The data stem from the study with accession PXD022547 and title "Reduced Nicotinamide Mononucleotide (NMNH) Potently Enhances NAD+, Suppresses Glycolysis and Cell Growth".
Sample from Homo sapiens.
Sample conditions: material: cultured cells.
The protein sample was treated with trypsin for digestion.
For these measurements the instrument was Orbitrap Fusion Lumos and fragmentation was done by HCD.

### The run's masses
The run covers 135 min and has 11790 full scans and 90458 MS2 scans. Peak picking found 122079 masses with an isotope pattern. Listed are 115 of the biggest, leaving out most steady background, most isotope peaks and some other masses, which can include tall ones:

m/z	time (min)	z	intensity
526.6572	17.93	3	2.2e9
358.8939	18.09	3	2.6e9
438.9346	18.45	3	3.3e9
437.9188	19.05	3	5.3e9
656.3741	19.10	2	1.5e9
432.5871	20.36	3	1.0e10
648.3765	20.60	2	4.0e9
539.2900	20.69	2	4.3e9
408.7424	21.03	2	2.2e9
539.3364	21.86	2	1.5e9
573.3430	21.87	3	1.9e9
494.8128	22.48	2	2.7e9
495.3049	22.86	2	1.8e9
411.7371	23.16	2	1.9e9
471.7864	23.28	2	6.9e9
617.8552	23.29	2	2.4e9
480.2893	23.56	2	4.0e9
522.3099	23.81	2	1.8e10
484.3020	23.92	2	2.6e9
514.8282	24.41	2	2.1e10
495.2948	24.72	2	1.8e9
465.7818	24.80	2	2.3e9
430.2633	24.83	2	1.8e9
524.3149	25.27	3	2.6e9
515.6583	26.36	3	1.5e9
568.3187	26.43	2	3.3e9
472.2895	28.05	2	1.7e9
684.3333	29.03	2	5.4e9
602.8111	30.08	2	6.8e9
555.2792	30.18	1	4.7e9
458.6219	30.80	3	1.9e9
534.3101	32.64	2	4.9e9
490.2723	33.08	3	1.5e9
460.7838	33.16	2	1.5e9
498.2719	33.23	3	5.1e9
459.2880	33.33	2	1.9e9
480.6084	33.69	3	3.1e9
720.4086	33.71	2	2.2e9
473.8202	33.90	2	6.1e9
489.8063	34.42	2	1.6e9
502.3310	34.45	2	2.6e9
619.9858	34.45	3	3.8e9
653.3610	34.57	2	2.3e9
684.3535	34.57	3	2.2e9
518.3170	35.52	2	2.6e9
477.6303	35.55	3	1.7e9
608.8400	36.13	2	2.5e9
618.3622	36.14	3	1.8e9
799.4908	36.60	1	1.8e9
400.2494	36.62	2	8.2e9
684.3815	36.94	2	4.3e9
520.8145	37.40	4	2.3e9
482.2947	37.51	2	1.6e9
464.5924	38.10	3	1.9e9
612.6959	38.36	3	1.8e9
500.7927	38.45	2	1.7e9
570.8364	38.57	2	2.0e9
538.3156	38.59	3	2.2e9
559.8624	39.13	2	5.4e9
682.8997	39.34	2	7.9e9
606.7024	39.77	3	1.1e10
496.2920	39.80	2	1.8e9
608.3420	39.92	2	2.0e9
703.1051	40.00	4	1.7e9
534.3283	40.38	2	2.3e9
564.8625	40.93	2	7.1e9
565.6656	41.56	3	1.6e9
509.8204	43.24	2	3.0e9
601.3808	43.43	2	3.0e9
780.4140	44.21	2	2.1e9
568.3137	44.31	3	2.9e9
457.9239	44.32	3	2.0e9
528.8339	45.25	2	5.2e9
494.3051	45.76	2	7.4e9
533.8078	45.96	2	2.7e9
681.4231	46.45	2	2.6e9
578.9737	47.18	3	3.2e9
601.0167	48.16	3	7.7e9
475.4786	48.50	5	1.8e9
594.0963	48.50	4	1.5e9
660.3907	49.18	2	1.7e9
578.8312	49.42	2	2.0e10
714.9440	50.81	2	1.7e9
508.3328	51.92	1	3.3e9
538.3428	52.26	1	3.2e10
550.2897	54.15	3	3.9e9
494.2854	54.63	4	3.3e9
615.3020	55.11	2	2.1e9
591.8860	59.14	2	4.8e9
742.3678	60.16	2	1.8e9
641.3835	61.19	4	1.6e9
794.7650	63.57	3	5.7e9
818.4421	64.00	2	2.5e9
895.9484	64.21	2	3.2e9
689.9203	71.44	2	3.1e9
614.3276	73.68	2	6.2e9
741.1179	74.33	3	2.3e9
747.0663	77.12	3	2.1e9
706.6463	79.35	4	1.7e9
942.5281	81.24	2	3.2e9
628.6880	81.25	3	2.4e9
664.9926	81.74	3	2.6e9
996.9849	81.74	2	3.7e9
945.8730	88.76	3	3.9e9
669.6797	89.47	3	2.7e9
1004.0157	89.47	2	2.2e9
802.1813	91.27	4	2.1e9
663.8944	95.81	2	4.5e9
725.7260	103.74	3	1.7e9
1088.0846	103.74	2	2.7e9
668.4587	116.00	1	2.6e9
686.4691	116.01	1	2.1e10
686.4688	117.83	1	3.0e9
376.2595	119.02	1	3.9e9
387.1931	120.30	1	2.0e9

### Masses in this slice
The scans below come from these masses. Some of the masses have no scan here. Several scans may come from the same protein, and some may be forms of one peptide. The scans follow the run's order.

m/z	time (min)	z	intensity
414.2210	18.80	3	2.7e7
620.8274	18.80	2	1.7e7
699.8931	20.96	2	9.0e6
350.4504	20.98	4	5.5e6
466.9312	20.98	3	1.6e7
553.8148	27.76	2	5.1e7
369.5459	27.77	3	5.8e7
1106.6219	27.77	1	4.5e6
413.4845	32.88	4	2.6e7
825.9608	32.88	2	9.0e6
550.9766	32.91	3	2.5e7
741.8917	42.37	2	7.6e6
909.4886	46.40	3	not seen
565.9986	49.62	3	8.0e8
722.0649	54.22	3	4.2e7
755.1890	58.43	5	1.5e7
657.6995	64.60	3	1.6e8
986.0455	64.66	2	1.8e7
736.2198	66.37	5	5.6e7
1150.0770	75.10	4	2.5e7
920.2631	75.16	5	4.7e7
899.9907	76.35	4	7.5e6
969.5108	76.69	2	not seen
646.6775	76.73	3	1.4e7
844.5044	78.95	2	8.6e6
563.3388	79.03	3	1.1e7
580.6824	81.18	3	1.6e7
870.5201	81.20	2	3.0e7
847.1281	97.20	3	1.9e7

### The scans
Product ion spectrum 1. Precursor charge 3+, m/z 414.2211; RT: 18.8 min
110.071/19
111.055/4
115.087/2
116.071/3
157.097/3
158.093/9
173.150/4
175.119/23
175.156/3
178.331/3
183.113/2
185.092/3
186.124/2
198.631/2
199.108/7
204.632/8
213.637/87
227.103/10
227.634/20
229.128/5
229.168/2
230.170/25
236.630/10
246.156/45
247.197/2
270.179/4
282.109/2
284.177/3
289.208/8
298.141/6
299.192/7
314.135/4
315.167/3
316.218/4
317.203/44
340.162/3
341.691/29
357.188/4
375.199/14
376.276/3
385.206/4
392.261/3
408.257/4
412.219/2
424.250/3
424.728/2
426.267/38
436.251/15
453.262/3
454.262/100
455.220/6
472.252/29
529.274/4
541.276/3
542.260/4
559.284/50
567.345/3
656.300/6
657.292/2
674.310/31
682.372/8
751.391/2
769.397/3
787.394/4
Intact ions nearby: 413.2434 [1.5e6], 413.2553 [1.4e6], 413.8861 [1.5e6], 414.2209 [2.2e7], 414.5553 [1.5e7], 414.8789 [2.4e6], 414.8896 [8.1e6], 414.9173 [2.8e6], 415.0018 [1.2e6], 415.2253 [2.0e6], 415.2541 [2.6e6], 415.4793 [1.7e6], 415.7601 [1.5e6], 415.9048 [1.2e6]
Ranking: {"(tmt)-SHLDSPEAR": "very strong"}
Annotation: b2 454.262 | y5 559.284 | y2 246.156 | b1 317.203 | a2 426.267 | y6 674.310 | b4²⁺ 341.691 | y4 472.252 | tag ion 230.170 | y1 175.119 | b2²⁺ 227.634 | imm. H 110.071 | b2-H2O 436.251 | y3 375.199 | PE internal 227.103 | y4²⁺ 236.630 | y1-NH3 158.093 | a1 289.208 | b4 682.372 | PE-CO internal 199.108 | PEA internal 298.141 | y6-H2O 656.300 | y4-NH3 455.220 | y2-NH3 229.128 | y7 787.394 | b5²⁺ 385.206 | y5-NH3 542.260 | SPE internal 314.135 | y3-H2O 357.188 | b3²⁺ 284.177 | y5-H2O 541.276 | SP-CO internal 157.097 | b3 567.345 | SP internal 185.092 | b5-H2O 751.391 | b6-H2O²⁺ 424.728

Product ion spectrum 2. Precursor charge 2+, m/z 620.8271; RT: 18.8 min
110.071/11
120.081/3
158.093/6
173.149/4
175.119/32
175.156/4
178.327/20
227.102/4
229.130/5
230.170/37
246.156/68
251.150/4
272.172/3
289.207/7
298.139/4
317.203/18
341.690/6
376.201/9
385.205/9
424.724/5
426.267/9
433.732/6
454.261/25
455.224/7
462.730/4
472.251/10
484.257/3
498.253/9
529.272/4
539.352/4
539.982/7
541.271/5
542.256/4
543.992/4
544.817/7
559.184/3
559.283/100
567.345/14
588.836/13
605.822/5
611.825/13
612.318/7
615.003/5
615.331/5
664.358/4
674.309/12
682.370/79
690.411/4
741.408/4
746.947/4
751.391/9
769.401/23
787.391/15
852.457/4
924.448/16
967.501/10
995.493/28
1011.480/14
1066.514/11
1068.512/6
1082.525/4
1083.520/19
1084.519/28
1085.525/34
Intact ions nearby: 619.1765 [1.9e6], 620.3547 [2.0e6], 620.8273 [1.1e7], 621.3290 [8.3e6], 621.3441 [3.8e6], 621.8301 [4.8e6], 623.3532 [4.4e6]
The same neutral mass as scan 1, at another charge and at about the same time. Shared peaks include that scan's b4²⁺, b5²⁺, y1, y2, y4, y5, y6 and y7.
Ranking: {"(tmt)-SHLDSPEAR": "very strong"}
Annotation: y5 559.283 | b4 682.370 | y2 246.156 | tag ion 230.170 | y1 175.119 | b7 995.493 | b2 454.261 | b5 769.401 | b1 317.203 | y8 924.448 | y7 787.391 | b3 567.345 | p-H2O²⁺ 611.825 | y6 674.309 | imm. H 110.071 | a7 967.501 | y4 472.251 | b7²⁺ 498.253 | b5-H2O 751.391 | b5-H2O²⁺ 376.201 | a2 426.267 | b5²⁺ 385.205 | y4-NH3 455.224 | a1 289.207 | p-NH3²⁺ 612.318 | b6²⁺ 433.732 | y1-NH3 158.093 | b4²⁺ 341.690 | b6-H2O²⁺ 424.724 | y2-NH3 229.130 | y5-H2O 541.271 | PE internal 227.102 | y5-NH3 542.256 | b4-H2O 664.358 | PEA internal 298.139 | a5 741.408 | HL internal 251.150 | a3 539.352 | y8²⁺ 462.730

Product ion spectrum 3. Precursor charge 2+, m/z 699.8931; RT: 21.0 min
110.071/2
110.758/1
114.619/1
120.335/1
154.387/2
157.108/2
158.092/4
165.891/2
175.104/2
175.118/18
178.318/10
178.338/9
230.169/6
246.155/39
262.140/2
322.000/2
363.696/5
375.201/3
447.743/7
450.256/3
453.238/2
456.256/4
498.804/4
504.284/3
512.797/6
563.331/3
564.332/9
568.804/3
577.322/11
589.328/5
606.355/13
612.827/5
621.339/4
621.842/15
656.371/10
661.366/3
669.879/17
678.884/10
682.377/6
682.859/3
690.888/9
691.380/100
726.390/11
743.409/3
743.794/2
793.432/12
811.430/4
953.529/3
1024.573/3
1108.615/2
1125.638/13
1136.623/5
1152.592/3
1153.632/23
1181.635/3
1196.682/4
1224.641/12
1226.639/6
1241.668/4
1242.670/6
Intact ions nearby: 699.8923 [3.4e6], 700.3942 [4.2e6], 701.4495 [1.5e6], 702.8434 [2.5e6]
Ranking: {"(tmt)-GYRHPALEAR": "very strong"}
Annotation: p-NH3²⁺ 691.380 | y2 246.155 | b8 1153.632 | y1 175.118 | a8 1125.638 | b3 606.355 | y7 793.432 | b8²⁺ 577.322 | b4-NH3 726.390 | y6 656.371 | p-H2O²⁺ 690.888 | b6-NH3²⁺ 447.743 | tag ion 230.169 | b7²⁺ 512.797 | b3-NH3 589.328 | b9²⁺ 612.827 | b8-NH3 1136.623 | b6²⁺ 456.256 | y1-NH3 158.092 | b2 450.256 | b4 743.409 | b8-NH3²⁺ 568.804 | b7-NH3²⁺ 504.284 | b7 1024.573 | y3 375.201 | imm. H 110.071 | y1-H2O 157.108

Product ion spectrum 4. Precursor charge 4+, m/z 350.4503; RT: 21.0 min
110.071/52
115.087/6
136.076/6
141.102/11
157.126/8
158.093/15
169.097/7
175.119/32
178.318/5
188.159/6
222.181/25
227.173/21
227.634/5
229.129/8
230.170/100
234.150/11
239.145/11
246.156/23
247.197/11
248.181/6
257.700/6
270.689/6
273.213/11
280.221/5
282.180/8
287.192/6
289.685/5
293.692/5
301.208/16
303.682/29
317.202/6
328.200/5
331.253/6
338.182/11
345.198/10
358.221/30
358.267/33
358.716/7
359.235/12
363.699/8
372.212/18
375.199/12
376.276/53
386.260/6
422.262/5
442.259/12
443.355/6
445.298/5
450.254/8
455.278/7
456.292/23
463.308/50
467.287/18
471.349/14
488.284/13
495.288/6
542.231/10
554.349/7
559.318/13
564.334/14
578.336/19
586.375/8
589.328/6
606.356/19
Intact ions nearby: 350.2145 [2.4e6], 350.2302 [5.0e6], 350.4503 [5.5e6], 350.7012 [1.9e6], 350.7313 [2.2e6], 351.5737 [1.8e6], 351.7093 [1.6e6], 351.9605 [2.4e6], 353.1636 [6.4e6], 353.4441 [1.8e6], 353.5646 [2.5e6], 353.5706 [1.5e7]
The same neutral mass as scan 3, in a different charge state and at about the same time. Shared peaks include that scan's b2, b3, y1, y2 and y3.
Ranking: {"(tmt)-GYRHPALEAR": "very strong"}
Annotation: tag ion 230.170 | imm. H 110.071 | y1 175.119 | b3²⁺ 303.682 | y2 246.156 | b3 606.356 | b4²⁺ 372.212 | y1-NH3 158.093 | y4 488.284 | y5 559.318 | y3 375.199 | b2 450.254 | PAL internal 282.180 | b4-NH3²⁺ 363.699 | y2-NH3 229.129 | imm. Y 136.076 | b1 287.192 | b3-NH3 589.328 | a2 422.262

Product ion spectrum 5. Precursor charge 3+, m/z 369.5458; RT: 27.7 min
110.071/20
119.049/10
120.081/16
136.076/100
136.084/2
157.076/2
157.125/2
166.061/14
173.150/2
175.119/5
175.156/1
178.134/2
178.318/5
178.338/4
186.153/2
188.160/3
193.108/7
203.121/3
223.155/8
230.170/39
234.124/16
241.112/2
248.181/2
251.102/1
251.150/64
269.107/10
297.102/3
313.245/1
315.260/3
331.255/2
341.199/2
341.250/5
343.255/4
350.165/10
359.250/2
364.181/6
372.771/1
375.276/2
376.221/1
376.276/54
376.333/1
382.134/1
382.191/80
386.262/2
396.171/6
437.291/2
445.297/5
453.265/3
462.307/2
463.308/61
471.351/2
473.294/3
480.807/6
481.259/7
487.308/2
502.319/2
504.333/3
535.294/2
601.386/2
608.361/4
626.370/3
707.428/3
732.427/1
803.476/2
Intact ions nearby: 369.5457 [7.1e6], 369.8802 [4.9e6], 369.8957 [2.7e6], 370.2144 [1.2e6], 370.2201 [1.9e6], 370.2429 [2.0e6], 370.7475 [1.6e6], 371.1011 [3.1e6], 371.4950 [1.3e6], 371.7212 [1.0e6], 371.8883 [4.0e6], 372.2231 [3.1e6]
Ranking: {"IHMVYSK(tmt)": "very strong"}
Annotation: imm. Y 136.076 | b3 382.191 | b2 251.150 | y2 463.308 | y1 376.276 | tag ion 230.170 | imm. H 110.071 | HM internal 269.107 | a2 223.155 | b4 481.259 | b3-H2O 364.181 | y2-H2O 445.297 | y3-H2O 608.361 | y3 626.370 | y4-H2O 707.428 | a4 453.265 | y1-NH3 359.250 | HM-CO internal 241.112 | YS internal 251.102

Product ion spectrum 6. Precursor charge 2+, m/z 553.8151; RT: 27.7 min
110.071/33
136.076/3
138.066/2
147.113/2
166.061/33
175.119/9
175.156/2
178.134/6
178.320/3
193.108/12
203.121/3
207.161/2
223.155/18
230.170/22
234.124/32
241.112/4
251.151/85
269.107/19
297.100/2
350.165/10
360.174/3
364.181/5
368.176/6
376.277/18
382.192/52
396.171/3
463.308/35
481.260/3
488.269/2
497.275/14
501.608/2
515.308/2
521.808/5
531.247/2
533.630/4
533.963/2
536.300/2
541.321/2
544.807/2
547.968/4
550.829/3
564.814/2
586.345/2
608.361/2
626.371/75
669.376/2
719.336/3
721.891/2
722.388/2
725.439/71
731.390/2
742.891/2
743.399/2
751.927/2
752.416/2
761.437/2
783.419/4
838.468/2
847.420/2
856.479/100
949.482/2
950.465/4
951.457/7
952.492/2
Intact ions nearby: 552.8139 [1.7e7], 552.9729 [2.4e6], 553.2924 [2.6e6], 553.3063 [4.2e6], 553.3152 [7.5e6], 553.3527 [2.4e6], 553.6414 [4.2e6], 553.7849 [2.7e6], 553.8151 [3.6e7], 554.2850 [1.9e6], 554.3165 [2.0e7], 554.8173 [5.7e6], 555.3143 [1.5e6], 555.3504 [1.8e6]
Same neutral mass as scan 5, in a different charge state and at about the same time. Shared peaks include that scan's b2, b3, b4, y1, y2 and y3.
Ranking: {"IHMVYSK(tmt)": "very strong"}
Annotation: y5 856.479 | b2 251.151 | y3 626.371 | y4 725.439 | b3 382.192 | y2 463.308 | imm. H 110.071 | tag ion 230.170 | HM internal 269.107 | y1 376.277 | a2 223.155 | y6²⁺ 497.275 | HMV internal 368.176 | b3-H2O 364.181 | HM-CO internal 241.112 | b4 481.260 | imm. Y 136.076 | y5-H2O 838.468 | y3-H2O 608.361 | p-H2O²⁺ 544.807 | y6-H2O²⁺ 488.269

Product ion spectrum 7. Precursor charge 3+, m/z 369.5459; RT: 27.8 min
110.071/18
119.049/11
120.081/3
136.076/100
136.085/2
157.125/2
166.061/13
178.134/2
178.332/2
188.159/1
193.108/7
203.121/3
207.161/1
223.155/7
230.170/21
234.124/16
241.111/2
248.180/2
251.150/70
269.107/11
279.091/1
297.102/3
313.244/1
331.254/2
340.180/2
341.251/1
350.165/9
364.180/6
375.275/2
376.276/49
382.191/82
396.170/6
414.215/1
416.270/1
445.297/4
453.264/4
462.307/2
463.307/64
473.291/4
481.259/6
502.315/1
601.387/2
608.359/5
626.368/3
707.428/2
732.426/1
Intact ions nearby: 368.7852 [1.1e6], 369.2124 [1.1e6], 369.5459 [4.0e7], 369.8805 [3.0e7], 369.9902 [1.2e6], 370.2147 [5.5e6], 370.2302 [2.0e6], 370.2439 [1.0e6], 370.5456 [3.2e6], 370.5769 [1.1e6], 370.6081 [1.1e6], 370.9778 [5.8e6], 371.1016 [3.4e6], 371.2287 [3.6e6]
Same neutral mass as scan 6, at another charge and at about the same time. The peaks in common include scan 6's b2, b3, b4, y1, y2 and y3.
Ranking: {"IHMVYSK(tmt)": "very strong"}
Annotation: imm. Y 136.076 | b3 382.191 | b2 251.150 | y2 463.307 | y1 376.276 | tag ion 230.170 | imm. H 110.071 | HM internal 269.107 | a2 223.155 | b3-H2O 364.180 | b4 481.259 | y3-H2O 608.359 | a4 453.264 | y2-H2O 445.297 | y3 626.368 | HM-CO internal 241.111 | y4-H2O 707.428

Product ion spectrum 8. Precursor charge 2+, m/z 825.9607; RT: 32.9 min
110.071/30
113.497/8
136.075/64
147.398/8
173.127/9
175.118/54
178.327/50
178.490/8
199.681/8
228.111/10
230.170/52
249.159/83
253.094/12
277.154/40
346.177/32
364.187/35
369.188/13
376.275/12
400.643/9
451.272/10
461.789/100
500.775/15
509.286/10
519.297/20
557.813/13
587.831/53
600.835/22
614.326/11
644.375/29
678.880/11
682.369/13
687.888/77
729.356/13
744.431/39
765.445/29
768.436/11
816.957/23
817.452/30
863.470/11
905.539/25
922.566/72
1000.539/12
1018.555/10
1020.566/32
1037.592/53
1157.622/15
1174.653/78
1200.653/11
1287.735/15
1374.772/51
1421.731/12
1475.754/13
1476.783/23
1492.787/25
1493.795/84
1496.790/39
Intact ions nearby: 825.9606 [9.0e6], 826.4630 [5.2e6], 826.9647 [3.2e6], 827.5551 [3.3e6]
Ranking: {"YLSLHDNK(tmt)YIR": "very strong"}
Annotation: y5²⁺ 461.789 | a2 249.159 | y7 1174.653 | y9²⁺ 687.888 | y5 922.566 | imm. Y 136.075 | y1 175.118 | y7²⁺ 587.831 | y6 1037.592 | tag ion 230.170 | y9 1374.772 | b2 277.154 | y10²⁺ 744.431 | b3 364.187 | b3-H2O 346.177 | y6-NH3 1020.566 | p-NH3²⁺ 817.452 | imm. H 110.071 | y8²⁺ 644.375 | y5-NH3 905.539 | b10 1476.783 | p-H2O²⁺ 816.957 | b8²⁺ 600.835 | y6²⁺ 519.297 | y7-NH3 1157.622 | y8 1287.735 | b9²⁺ 682.369 | b6 729.356 | HD internal 253.094 | y9-H2O²⁺ 678.880 | b8 1200.653 | b5 614.326 | y3 451.272

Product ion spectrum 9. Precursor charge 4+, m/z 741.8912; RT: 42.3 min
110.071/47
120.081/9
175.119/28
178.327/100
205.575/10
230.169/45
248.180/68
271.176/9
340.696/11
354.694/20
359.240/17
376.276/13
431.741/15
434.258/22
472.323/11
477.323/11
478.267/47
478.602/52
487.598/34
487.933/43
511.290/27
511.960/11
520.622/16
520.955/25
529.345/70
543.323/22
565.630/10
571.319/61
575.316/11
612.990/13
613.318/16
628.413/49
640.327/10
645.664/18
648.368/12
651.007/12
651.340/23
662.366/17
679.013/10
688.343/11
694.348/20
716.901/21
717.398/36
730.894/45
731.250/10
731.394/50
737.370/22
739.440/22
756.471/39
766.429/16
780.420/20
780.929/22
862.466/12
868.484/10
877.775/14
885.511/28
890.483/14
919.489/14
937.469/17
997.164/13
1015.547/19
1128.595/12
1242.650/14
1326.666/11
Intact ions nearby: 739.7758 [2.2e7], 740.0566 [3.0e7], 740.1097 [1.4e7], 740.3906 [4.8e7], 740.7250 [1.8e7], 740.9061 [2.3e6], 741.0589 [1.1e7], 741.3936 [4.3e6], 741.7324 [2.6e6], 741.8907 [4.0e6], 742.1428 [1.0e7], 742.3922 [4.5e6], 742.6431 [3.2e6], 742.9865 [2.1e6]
Ranking: no confident match

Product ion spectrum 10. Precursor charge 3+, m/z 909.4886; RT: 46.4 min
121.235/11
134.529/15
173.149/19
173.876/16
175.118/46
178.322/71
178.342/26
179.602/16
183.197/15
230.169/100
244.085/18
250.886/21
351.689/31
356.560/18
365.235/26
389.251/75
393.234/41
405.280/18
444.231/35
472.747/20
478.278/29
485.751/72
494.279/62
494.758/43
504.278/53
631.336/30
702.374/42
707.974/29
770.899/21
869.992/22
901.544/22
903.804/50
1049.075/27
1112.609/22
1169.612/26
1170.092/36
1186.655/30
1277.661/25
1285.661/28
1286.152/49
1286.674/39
Ranking: {"(tmt)-YTHAANTVVYSSNK(tmt)IDDTIR": "very strong"}
Annotation: tag ion 230.169 | y3 389.251 | b7-H2O²⁺ 485.751 | b2 494.279 | y4 504.278 | p-NH3³⁺ 903.804 | y1 175.118 | b7²⁺ 494.758 | b4 702.374 | b1 393.234 | b6²⁺ 444.231 | b4²⁺ 351.689 | b9 1186.655 | b3 631.336 | b17²⁺ 1169.612 | a1 365.235 | y13²⁺ 869.992 | y11²⁺ 770.899

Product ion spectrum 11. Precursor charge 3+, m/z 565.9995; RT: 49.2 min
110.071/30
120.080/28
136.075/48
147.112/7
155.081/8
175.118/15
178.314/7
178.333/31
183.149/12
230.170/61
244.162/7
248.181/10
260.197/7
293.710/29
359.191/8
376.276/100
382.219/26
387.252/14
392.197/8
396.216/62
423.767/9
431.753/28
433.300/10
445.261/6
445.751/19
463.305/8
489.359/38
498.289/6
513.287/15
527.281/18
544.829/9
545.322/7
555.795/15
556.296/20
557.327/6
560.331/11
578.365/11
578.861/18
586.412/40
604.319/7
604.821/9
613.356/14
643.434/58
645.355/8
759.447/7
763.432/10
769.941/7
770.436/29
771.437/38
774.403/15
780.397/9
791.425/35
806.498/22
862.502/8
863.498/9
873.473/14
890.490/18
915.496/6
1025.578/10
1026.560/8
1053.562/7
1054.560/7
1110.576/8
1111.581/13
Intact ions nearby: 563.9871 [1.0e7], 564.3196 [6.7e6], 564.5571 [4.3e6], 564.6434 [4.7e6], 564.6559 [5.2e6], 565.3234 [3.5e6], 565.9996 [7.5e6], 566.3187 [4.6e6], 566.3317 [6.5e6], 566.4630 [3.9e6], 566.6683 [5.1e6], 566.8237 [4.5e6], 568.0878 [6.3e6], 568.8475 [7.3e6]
Ranking: {"(tmt)-REFEVYGPIK(tmt)": "very strong"}
Annotation: y1 376.276 | b4²⁺ 396.216 | tag ion 230.170 | y4 643.434 | imm. Y 136.075 | y3 586.412 | y2 489.359 | b4 791.425 | y3²⁺ 293.710 | imm. F 120.080 | y5 806.498 | b7²⁺ 13C 556.296 | b5²⁺ 445.751 | b5 890.490 | b6²⁺ 527.281 | b4-NH3 774.403 | b7²⁺ 555.795 | b5-NH3 873.473 | a4 763.432 | b8²⁺ 13C 604.821 | GP internal 155.081 | b3-NH3 645.355 | b7 1110.576 | a5 862.502 | b6 13C 1054.560 | b8²⁺ 604.319 | b6 1053.562 | b2-NH3 498.289

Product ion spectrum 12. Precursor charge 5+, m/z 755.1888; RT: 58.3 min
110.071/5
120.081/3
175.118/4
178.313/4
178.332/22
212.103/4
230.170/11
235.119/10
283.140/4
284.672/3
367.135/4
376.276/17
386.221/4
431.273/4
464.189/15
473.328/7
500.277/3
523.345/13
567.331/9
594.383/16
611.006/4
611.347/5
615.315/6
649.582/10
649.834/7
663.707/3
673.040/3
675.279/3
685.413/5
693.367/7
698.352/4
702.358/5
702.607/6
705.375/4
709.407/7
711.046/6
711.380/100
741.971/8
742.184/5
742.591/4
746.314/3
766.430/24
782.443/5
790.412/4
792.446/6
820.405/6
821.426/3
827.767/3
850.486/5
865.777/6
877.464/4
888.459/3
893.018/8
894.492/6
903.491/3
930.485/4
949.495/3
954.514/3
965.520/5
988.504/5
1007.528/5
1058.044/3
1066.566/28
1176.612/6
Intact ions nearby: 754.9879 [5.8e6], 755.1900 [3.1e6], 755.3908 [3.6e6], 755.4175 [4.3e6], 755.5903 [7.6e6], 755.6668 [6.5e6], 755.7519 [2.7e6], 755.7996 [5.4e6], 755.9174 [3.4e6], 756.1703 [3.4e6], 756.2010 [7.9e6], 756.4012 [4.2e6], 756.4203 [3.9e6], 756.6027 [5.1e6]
Ranking: {"(tmt)-RQQEVETELK(tmt)MWDPHNDPNAQGDAFK(tmt) via the M+1 peak": "very strong"}
Annotation: b13³⁺ 711.380 | b13²⁺ 1066.566 | y5 766.430 | y1 376.276 | y3 594.383 | DPHN internal 464.189 | y2 523.345 | tag ion 230.170 | PH internal 235.119 | b10³⁺ 567.331 | y4 709.407 | y6 894.492 | y13²⁺ 820.405 | y9 1176.612 | b17³⁺ 865.777 | b8²⁺ 615.315 | y7 965.520 | b10²⁺ 850.486 | imm. H 110.071 | HND internal 367.135 | PN internal 212.103 | b11³⁺ 611.006 | y6-NH3 877.464 | PNA internal 283.140 | K(tmt)MWD internal 790.412 | b4²⁺ 386.221 | imm. F 120.081 | b6²⁺ 500.277 | b12³⁺ 673.040 | b13-NH3²⁺ 1058.044

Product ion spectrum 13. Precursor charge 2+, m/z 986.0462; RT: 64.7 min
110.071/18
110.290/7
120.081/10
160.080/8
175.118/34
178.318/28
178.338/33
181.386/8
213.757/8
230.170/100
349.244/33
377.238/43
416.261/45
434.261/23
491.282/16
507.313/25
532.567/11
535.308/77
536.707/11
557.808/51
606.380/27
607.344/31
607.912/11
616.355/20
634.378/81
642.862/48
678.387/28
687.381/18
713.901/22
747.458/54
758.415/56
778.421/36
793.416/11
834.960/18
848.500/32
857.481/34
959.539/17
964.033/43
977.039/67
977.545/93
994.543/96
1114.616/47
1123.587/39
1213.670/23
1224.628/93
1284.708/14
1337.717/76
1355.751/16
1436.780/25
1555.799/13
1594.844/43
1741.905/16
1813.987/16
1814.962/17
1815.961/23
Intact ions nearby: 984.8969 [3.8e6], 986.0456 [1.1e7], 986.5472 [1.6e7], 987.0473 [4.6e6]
Ranking: {"(tmt)-FGTVLTEHVAAAELGAR": "very strong"}
Annotation: tag ion 230.170 | y10 994.543 | b7 977.545 | y12 1224.628 | b4 634.378 | b3 535.308 | y13 1337.717 | p-H2O²⁺ 977.039 | y8 758.415 | b5 747.458 | b8²⁺ 557.808 | b10²⁺ 642.862 | b8 1114.616 | y4 416.261 | y16 1594.844 | b1 377.238 | y11 1123.587 | b13²⁺ 778.421 | y9 857.481 | y1 175.118 | a1 349.244 | b6 848.500 | b9²⁺ 607.344 | b11²⁺ 678.387 | a4 606.380 | y14 1436.780 | a3 507.313 | b2 434.261 | b9 1213.670 | b12²⁺ 713.901 | b4-H2O 616.355 | imm. H 110.071 | b14²⁺ 834.960 | y7 687.381 | b7-H2O 959.539 | b11 1355.751 | b10 1284.708 | imm. F 120.081

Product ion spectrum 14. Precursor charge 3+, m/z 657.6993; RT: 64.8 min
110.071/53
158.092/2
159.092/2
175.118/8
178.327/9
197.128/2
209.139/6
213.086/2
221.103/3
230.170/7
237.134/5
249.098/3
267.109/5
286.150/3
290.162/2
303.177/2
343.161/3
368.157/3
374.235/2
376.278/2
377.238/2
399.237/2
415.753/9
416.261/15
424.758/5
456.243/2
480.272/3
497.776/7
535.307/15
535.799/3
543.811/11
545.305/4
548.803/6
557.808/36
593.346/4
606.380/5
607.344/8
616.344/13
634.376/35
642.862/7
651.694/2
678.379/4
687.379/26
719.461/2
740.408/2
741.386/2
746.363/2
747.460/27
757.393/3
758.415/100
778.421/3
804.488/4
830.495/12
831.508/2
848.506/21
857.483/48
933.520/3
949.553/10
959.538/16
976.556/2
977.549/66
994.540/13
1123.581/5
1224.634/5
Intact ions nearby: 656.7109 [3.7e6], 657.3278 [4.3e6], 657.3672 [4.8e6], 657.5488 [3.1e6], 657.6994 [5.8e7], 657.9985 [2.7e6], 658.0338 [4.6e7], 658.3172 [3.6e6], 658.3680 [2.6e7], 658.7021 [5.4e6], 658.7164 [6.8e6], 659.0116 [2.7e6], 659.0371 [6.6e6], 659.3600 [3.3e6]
The same neutral mass as scan 13, at another charge and at about the same time. Recurring here: scan 13's y1, y4, y7, y8, y9, y10, y11 and y12.
Ranking: {"(tmt)-FGTVLTEHVAAAELGAR": "very strong"}
Annotation: y8 758.415 | b7 977.549 | imm. H 110.071 | y9 857.483 | b8²⁺ 557.808 | b4 634.376 | b5 747.460 | y7 687.379 | b6 848.506 | b7-H2O 959.538 | y4 416.261 | b3 535.307 | y10 994.540 | y6 616.344 | b6-H2O 830.495 | a7 949.553 | b9²⁺ 607.344 | y1 175.118 | y10²⁺ 497.776 | b10²⁺ 642.862 | tag ion 230.170 | b8-H2O²⁺ 548.803 | HV-CO internal 209.139 | HV internal 237.134 | EH internal 267.109 | y12 1224.634 | a4 606.380 | y11 1123.581 | b11²⁺ 678.379 | y5 545.305 | y3-NH3 286.150 | b13²⁺ 778.421 | AAAE internal 343.161 | EH-H2O internal 249.098 | TEH internal 368.157 | y4-NH3 399.237 | y1-NH3 158.092 | y8-NH3 741.386 | p-H2O³⁺ 651.694 | a5 719.461 | y3 303.177 | y8-H2O 740.408 | b1 377.238

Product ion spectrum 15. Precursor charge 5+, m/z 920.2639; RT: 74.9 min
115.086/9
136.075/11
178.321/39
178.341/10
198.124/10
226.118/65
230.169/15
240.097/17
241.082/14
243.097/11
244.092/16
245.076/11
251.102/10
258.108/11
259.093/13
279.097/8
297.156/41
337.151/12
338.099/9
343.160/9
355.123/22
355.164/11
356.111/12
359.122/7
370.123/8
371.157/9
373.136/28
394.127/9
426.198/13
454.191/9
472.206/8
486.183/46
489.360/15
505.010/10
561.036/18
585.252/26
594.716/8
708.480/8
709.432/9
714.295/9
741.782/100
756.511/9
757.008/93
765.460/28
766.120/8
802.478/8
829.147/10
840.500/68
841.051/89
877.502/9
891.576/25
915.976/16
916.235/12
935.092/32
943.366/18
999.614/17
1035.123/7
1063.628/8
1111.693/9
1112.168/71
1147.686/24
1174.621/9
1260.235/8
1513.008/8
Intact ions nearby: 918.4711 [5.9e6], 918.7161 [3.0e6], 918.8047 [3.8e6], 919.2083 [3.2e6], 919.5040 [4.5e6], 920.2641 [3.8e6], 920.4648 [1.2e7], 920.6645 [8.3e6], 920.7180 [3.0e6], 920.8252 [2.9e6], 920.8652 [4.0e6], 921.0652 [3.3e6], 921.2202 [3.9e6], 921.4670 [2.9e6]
Ranking: {"(ac)-AEQDVENDLLDYDEEEEPQAPQESTPAPPK(tmt)K(tmt)DIK(tmt)": "very strong"}
Annotation: y14³⁺ 741.782 | y7²⁺ 757.008 | y9²⁺ 841.051 | y14²⁺ 1112.168 | y17³⁺ 840.500 | PQ internal 226.118 | b4 486.183 | PQA internal 297.156 | y11²⁺ 935.092 | EQD internal 373.136 | y15³⁺ 765.460 | b5 585.252 | y10²⁺ 891.576 | y15²⁺ 1147.686 | EQD-H2O internal 355.123 | b8 943.366 | y9³⁺ 561.036 | y12²⁺ 999.614 | EQ-H2O internal 240.097 | QD internal 244.092 | tag ion 230.169 | y2 489.360 | EE-H2O internal 241.082 | EPQA internal 426.198 | EE internal 259.093 | EPQ-H2O internal 337.151 | EPQ internal 355.164 | imm. Y 136.075 | DE internal 245.076 | EQ internal 258.108 | b2 243.097 | DY-CO internal 251.102 | PQ-CO internal 198.124 | y7³⁺ 505.010 | a3 343.160 | y13³⁺ 709.432 | b6 714.295 | DYD internal 394.127 | b3 371.157 | y17²⁺ 1260.235 | y7 1513.008 | y10³⁺ 594.716 | y6²⁺ 708.480 | DY internal 279.097 | EQDV internal 472.206 | END internal 359.122

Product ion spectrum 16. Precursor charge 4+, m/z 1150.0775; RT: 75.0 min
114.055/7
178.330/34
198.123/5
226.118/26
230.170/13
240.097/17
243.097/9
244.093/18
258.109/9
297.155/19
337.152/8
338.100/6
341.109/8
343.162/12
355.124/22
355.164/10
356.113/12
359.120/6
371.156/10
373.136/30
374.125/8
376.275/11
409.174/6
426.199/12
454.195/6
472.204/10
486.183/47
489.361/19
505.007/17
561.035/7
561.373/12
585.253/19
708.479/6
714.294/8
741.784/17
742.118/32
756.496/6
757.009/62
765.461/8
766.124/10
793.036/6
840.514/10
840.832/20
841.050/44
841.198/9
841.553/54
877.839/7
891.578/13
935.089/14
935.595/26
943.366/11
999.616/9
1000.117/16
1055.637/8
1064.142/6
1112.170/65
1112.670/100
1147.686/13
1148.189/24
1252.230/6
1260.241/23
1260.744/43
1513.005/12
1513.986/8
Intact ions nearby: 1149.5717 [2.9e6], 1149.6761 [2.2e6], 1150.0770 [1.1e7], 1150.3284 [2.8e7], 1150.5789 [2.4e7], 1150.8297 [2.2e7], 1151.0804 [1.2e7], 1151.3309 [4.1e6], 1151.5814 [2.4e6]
Same neutral mass as scan 15, in a different charge state and at about the same time. The peaks in common include scan 15's y10²⁺, y11²⁺, y12²⁺, y14²⁺, y14³⁺, y15²⁺, y15³⁺ and y17²⁺.
Ranking: {"(ac)-AEQDVENDLLDYDEEEEPQAPQESTPAPPK(tmt)K(tmt)DIK(tmt)": "very strong"}
Annotation: y14²⁺ 13C 1112.670 | y14²⁺ 1112.170 | y7²⁺ 757.009 | y9²⁺ 13C 841.553 | b4 486.183 | y9²⁺ 841.050 | y17²⁺ 13C 1260.744 | y14³⁺ 13C 742.118 | EQD internal 373.136 | PQ internal 226.118 | y11²⁺ 13C 935.595 | y15²⁺ 13C 1148.189 | y17²⁺ 1260.241 | EQD-H2O internal 355.124 | b5 585.253 | PQA internal 297.155 | y2 489.361 | QD internal 244.093 | EQ-H2O internal 240.097 | y14³⁺ 741.784 | y7³⁺ 505.007 | y12²⁺ 13C 1000.117 | y11²⁺ 935.089 | y10²⁺ 891.578 | tag ion 230.170 | y15²⁺ 1147.686 | EPQA internal 426.199 | y9³⁺ 13C 561.373 | y7 1513.005 | a3 343.162 | y1 376.275 | b8 943.366 | EPQ internal 355.164 | b3 371.156 | EQDV internal 472.204 | y12²⁺ 999.616 | EQ internal 258.109 | b2 243.097 | EPQ-H2O internal 337.152 | b6 714.294 | y15³⁺ 765.461 | END-H2O internal 341.109 | b1 114.055 | y9³⁺ 561.035 | END internal 359.120 | y6²⁺ 708.479 | PQ-CO internal 198.123

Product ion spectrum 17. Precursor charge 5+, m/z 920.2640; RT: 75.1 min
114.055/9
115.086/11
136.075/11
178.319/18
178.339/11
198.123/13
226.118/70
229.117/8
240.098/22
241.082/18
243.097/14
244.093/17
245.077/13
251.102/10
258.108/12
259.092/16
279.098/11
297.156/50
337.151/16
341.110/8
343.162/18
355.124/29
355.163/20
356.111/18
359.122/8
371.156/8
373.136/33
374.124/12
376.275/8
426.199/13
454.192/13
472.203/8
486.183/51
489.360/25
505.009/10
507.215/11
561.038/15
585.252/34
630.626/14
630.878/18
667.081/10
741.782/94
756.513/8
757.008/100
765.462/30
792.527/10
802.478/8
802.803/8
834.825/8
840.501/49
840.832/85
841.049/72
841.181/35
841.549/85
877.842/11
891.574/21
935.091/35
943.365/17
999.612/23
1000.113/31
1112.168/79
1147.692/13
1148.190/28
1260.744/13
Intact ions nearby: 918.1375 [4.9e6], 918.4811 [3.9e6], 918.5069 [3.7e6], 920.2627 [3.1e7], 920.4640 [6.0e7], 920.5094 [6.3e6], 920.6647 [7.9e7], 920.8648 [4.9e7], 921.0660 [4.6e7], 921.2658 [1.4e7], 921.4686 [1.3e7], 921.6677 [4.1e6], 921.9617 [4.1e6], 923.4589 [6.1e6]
The same precursor as scan 15 and at about the same time. Recurring here: that scan's y10²⁺, y11²⁺, y12²⁺, y14²⁺, y14³⁺, y15²⁺, y15³⁺ and y17³⁺.
Ranking: {"(ac)-AEQDVENDLLDYDEEEEPQAPQESTPAPPK(tmt)K(tmt)DIK(tmt)": "very strong"}
Annotation: y7²⁺ 757.008 | y14³⁺ 741.782 | y17³⁺ 13C 840.832 | y9²⁺ 13C 841.549 | y14²⁺ 1112.168 | y9²⁺ 841.049 | PQ internal 226.118 | b4 486.183 | PQA internal 297.156 | y17³⁺ 840.501 | y11²⁺ 935.091 | b5 585.252 | EQD internal 373.136 | y12²⁺ 13C 1000.113 | y15³⁺ 765.462 | EQD-H2O internal 355.124 | y15²⁺ 13C 1148.190 | y2 489.360 | y12²⁺ 999.612 | EQ-H2O internal 240.098 | y10²⁺ 891.574 | EPQ internal 355.163 | EE-H2O internal 241.082 | a3 343.162 | QD internal 244.093 | b8 943.365 | EE internal 259.092 | EPQ-H2O internal 337.151 | y9³⁺ 561.038 | b2 243.097 | y15²⁺ 1147.692 | DE internal 245.077 | EPQA internal 426.199 | PQ-CO internal 198.123 | EQ internal 258.108 | DY internal 279.098 | imm. Y 136.075 | y7³⁺ 505.009 | y8²⁺ 792.527 | DY-CO internal 251.102 | b1 114.055 | END internal 359.122 | EQDV internal 472.203 | END-H2O internal 341.110 | b3 371.156 | y1 376.275 | VE internal 229.117

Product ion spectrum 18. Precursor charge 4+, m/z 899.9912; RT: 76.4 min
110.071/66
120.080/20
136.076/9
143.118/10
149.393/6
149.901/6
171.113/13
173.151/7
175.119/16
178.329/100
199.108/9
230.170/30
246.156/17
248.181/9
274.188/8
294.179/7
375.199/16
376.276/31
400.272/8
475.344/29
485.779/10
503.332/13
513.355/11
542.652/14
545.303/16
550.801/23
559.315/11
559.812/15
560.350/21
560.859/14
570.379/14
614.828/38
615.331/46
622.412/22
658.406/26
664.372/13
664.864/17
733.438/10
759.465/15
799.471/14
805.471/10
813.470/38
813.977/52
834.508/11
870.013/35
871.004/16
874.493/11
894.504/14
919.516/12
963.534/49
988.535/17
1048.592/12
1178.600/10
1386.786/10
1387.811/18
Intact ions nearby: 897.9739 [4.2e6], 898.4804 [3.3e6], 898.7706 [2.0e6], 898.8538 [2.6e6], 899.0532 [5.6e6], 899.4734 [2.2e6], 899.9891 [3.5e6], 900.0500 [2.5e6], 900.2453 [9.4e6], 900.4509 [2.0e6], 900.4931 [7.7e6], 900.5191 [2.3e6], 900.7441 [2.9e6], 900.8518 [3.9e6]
Ranking: {"(tmt)-K(tmt)APLHNLTYELPTLNQEQENFLAVEAR": "strong"}
Annotation: imm. H 110.071 | b10²⁺ 13C 813.977 | b10²⁺ 813.470 | b11²⁺ 870.013 | tag ion 230.170 | b8-H2O²⁺ 658.406 | b6²⁺ 560.350 | imm. F 120.080 | y2 246.156 | y1 175.119 | y3 375.199 | y5 545.303 | b10³⁺ 542.652 | b5²⁺ 503.332 | imm. Y 136.076

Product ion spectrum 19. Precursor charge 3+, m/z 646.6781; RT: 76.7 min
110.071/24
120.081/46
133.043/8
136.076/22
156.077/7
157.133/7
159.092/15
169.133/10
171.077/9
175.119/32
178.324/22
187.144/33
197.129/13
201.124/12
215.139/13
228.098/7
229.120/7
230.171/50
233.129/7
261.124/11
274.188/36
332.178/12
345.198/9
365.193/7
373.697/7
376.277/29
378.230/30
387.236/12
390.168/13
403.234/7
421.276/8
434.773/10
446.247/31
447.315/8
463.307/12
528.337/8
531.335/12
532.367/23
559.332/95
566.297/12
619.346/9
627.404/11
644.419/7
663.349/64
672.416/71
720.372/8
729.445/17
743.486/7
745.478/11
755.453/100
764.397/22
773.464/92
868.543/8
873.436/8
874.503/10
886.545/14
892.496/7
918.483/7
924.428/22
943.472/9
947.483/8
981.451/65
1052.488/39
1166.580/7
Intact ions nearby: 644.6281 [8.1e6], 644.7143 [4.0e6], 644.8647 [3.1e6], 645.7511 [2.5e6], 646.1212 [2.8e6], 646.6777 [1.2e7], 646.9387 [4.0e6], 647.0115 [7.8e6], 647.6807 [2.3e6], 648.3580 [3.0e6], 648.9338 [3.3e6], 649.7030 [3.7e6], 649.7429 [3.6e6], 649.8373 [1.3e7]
Ranking: {"(tmt)-DTLLTLAGC(cam)TPYEVR": "very strong"}
Annotation: b5-H2O 755.453 | b3 559.332 | b5 773.464 | b4 672.416 | y8 981.451 | y5 663.349 | tag ion 230.171 | y9 1052.488 | y2 274.188 | TL-CO internal 187.144 | y1 175.119 | b2 446.247 | y6 764.397 | y7 924.428 | imm. Y 136.076 | b6 886.545 | PYE internal 390.168 | TL internal 215.139 | TL-H2O internal 197.129 | EV-CO internal 201.124 | a3 531.335 | y5²⁺ 332.178 | y4 566.297 | PY internal 261.124 | b1 345.198 | imm. C(cam) 133.043 | b6-H2O 868.543 | a4 644.419 | PY-CO internal 233.129 | EV internal 229.120 | y3 403.234 | y6-H2O²⁺ 373.697

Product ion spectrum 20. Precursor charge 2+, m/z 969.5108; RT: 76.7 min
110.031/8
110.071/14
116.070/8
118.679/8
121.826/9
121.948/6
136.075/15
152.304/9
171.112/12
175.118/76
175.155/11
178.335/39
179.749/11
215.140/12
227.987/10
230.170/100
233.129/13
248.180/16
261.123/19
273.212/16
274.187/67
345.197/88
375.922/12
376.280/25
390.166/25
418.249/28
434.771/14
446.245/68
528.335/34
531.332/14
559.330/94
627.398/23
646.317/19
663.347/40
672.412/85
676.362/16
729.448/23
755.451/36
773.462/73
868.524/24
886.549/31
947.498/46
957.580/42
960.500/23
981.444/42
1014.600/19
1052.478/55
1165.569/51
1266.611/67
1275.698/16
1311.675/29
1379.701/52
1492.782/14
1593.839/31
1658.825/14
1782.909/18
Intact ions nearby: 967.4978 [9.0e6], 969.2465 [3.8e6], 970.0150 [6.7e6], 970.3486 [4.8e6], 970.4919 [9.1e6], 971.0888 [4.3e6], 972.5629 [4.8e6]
Same neutral mass as scan 19, at another charge and at about the same time. Shared peaks include that scan's b4, b5, b6, y1, y2, y5, y8 and y9.
Ranking: {"(tmt)-DTLLTLAGC(cam)TPYEVR": "very strong"}
Annotation: tag ion 230.170 | b3 559.330 | b1 345.197 | b4 672.412 | y1 175.118 | b5 773.462 | b2 446.245 | y11 1266.611 | y2 274.187 | y9 1052.478 | y12 1379.701 | y10 1165.569 | b7 957.580 | y8 981.444 | y5 663.347 | b5-H2O 755.451 | y14 1593.839 | b6 886.549 | a2 418.249 | PYE internal 390.166 | b6-H2O 868.524 | p-H2O²⁺ 960.500 | y5-NH3 646.317 | b8 1014.600 | PY internal 261.123 | b10 1275.698 | imm. Y 136.075 | a3 531.332 | y13 1492.782 | PY-CO internal 233.129 | TL internal 215.140

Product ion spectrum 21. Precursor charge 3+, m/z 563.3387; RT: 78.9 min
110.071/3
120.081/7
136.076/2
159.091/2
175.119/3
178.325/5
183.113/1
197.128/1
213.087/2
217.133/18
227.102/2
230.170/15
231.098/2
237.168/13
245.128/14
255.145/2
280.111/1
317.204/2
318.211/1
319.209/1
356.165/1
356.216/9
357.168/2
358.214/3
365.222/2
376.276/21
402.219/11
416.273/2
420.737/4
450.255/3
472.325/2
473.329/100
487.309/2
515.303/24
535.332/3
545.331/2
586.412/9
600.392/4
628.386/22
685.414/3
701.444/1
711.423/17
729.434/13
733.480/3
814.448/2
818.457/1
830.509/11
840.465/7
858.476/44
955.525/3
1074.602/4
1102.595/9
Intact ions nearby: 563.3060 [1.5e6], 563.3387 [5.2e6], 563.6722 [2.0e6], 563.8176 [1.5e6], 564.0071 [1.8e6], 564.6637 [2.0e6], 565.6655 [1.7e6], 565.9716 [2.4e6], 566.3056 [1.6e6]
Ranking: {"(tmt)-GDLITEPFLPK(tmt)": "very strong"}
Annotation: y2 473.329 | b6 858.476 | b3 515.303 | b4 628.386 | y1 376.276 | PF-CO internal 217.133 | b5-H2O 711.423 | tag ion 230.170 | PF internal 245.128 | y2²⁺ 237.168 | b5 729.434 | b2 402.219 | y3 586.412 | b8 1102.595 | b6-H2O 840.465 | imm. F 120.081 | a4 600.392 | a8 1074.602 | y4 733.480 | b7 955.525 | PFL internal 358.214 | a3 487.309 | TE-H2O internal 213.087 | TE internal 231.098 | EP internal 227.102 | a5 701.444

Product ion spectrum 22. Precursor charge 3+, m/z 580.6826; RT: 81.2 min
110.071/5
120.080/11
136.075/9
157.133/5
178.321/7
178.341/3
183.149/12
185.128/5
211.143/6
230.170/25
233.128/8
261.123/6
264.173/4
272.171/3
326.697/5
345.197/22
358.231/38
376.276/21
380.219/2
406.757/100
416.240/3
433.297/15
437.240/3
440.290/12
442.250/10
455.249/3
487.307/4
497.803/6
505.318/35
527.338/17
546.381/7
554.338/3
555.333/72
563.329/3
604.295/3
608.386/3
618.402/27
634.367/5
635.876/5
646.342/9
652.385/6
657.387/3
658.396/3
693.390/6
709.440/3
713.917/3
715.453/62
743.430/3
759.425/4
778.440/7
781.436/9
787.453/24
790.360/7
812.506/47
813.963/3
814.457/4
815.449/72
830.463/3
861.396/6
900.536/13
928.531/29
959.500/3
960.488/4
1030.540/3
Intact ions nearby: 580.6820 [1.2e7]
Ranking: {"(tmt)-DPIPYLPPLEK(tmt)": "very strong"}
Annotation: y5²⁺ 406.757 | b5 815.449 | b3 555.333 | y4 715.453 | y5 812.506 | y4²⁺ 358.231 | y2 505.318 | b6 928.531 | y3 618.402 | tag ion 230.170 | a5 787.453 | b1 345.197 | y1 376.276 | a3 527.338 | a6 900.536 | PI-CO internal 183.149 | b2 442.250 | imm. Y 136.075 | PY-CO internal 233.128 | b4 652.385 | PY internal 261.123 | PI internal 211.143 | y2-H2O 487.307 | PPLE internal 437.240

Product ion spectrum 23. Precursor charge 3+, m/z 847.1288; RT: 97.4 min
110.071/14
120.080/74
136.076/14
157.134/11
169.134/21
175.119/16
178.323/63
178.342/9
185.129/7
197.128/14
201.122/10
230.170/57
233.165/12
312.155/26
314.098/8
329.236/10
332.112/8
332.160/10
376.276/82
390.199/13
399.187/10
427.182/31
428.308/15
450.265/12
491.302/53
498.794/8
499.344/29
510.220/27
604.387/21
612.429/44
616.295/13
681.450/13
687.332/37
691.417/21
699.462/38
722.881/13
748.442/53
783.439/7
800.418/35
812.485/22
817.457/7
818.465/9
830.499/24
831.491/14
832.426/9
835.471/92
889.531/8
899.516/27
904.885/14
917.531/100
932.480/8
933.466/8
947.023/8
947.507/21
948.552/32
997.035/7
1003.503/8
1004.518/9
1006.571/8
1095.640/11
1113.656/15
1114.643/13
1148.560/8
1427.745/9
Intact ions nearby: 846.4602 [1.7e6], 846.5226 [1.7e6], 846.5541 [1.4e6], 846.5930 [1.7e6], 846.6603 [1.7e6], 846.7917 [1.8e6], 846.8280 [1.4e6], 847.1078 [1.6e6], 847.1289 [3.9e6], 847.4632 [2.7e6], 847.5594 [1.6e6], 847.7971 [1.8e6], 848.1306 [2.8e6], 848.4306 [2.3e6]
Ranking: {"(tmt)-VVALSMSPVDDTFISGSLDK(tmt)": "very strong"}
Annotation: b7 917.531 | y6 835.471 | y1 376.276 | imm. F 120.080 | tag ion 230.170 | y2 491.302 | y5 748.442 | b4 612.429 | b5 699.462 | y7 948.552 | PVDD internal 427.182 | b3 499.344 | b7-H2O 899.516 | PVD internal 312.155 | b6 830.499 | b6-H2O 812.485 | y4 691.417 | y3 604.387 | PV-CO internal 169.134 | b9 1113.656 | b2 428.308 | PV internal 197.128 | b5-H2O 681.450 | AL-CO internal 157.134 | LS internal 201.122 | b1 329.236 | SPVD internal 399.187 | DDT internal 332.112 | a7 889.531 | DDT-H2O internal 314.098 | AL internal 185.129 | y6-H2O 817.457

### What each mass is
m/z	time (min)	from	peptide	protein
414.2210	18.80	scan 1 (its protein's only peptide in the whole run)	(tmt)-SHLDSPEAR	RBM42 (rests on one peptide)
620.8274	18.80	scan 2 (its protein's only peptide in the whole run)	(tmt)-SHLDSPEAR	RBM42 (rests on one peptide)
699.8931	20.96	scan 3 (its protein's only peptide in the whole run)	(tmt)-GYRHPALEAR	TP53RK (rests on one peptide)
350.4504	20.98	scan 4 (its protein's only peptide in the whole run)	(tmt)-GYRHPALEAR	TP53RK (rests on one peptide)
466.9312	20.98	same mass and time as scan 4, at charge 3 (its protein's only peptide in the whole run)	(tmt)-GYRHPALEAR	TP53RK (rests on one peptide)
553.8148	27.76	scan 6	IHMVYSK(tmt)	SNRNP70
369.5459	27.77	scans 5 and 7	IHMVYSK(tmt)	SNRNP70
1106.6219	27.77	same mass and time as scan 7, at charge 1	IHMVYSK(tmt)	SNRNP70
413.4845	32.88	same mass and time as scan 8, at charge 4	YLSLHDNK(tmt)YIR	WDR82
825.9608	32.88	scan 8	YLSLHDNK(tmt)YIR	WDR82
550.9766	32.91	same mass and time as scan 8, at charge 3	YLSLHDNK(tmt)YIR	WDR82
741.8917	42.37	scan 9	not assigned	-
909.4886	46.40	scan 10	(tmt)-YTHAANTVVYSSNK(tmt)IDDTIR	WDR82
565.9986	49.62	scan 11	(tmt)-REFEVYGPIK(tmt)	SNRNP70
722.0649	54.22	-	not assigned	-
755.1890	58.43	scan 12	(tmt)-RQQEVETELK(tmt)MWDPHNDPNAQGDAFK(tmt) via the M+1 peak	SNRNP70
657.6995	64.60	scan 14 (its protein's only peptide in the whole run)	(tmt)-FGTVLTEHVAAAELGAR	DNPH1 (rests on one peptide)
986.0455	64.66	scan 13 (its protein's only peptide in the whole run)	(tmt)-FGTVLTEHVAAAELGAR	DNPH1 (rests on one peptide)
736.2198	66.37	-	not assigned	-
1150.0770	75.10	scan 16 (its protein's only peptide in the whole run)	(ac)-AEQDVENDLLDYDEEEEPQAPQESTPAPPK(tmt)K(tmt)DIK(tmt)	DDX39A (rests on one peptide)
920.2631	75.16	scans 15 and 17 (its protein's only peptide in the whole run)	(ac)-AEQDVENDLLDYDEEEEPQAPQESTPAPPK(tmt)K(tmt)DIK(tmt)	DDX39A (rests on one peptide)
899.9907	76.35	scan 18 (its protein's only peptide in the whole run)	(tmt)-K(tmt)APLHNLTYELPTLNQEQENFLAVEAR	MIS18BP1 (rests on one peptide)
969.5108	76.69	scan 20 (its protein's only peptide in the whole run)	(tmt)-DTLLTLAGC(cam)TPYEVR	IRF2BPL (rests on one peptide)
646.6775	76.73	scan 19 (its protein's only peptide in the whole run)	(tmt)-DTLLTLAGC(cam)TPYEVR	IRF2BPL (rests on one peptide)
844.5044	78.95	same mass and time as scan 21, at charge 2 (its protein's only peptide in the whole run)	(tmt)-GDLITEPFLPK(tmt)	SLC35A2 (rests on one peptide)
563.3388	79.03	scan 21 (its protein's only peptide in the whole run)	(tmt)-GDLITEPFLPK(tmt)	SLC35A2 (rests on one peptide)
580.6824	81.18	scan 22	(tmt)-DPIPYLPPLEK(tmt)	SNRNP70
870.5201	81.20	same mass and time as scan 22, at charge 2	(tmt)-DPIPYLPPLEK(tmt)	SNRNP70
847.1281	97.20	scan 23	(tmt)-VVALSMSPVDDTFISGSLDK(tmt)	WDR82

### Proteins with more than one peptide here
- Scans 5, 6, 7, 11, 12 and 22: 4 peptides of U1 small nuclear ribonucleoprotein 70 kDa (SNRNP70, P08621). These scans cover residues 17-27, 78-103, 121-130 and 132-138 of its 437 residues.
- Scans 8, 10 and 23: 3 peptides of WD repeat-containing protein 82 (WDR82, Q6UXN9). These scans cover residues 71-101 and 110-129 of its 313 residues.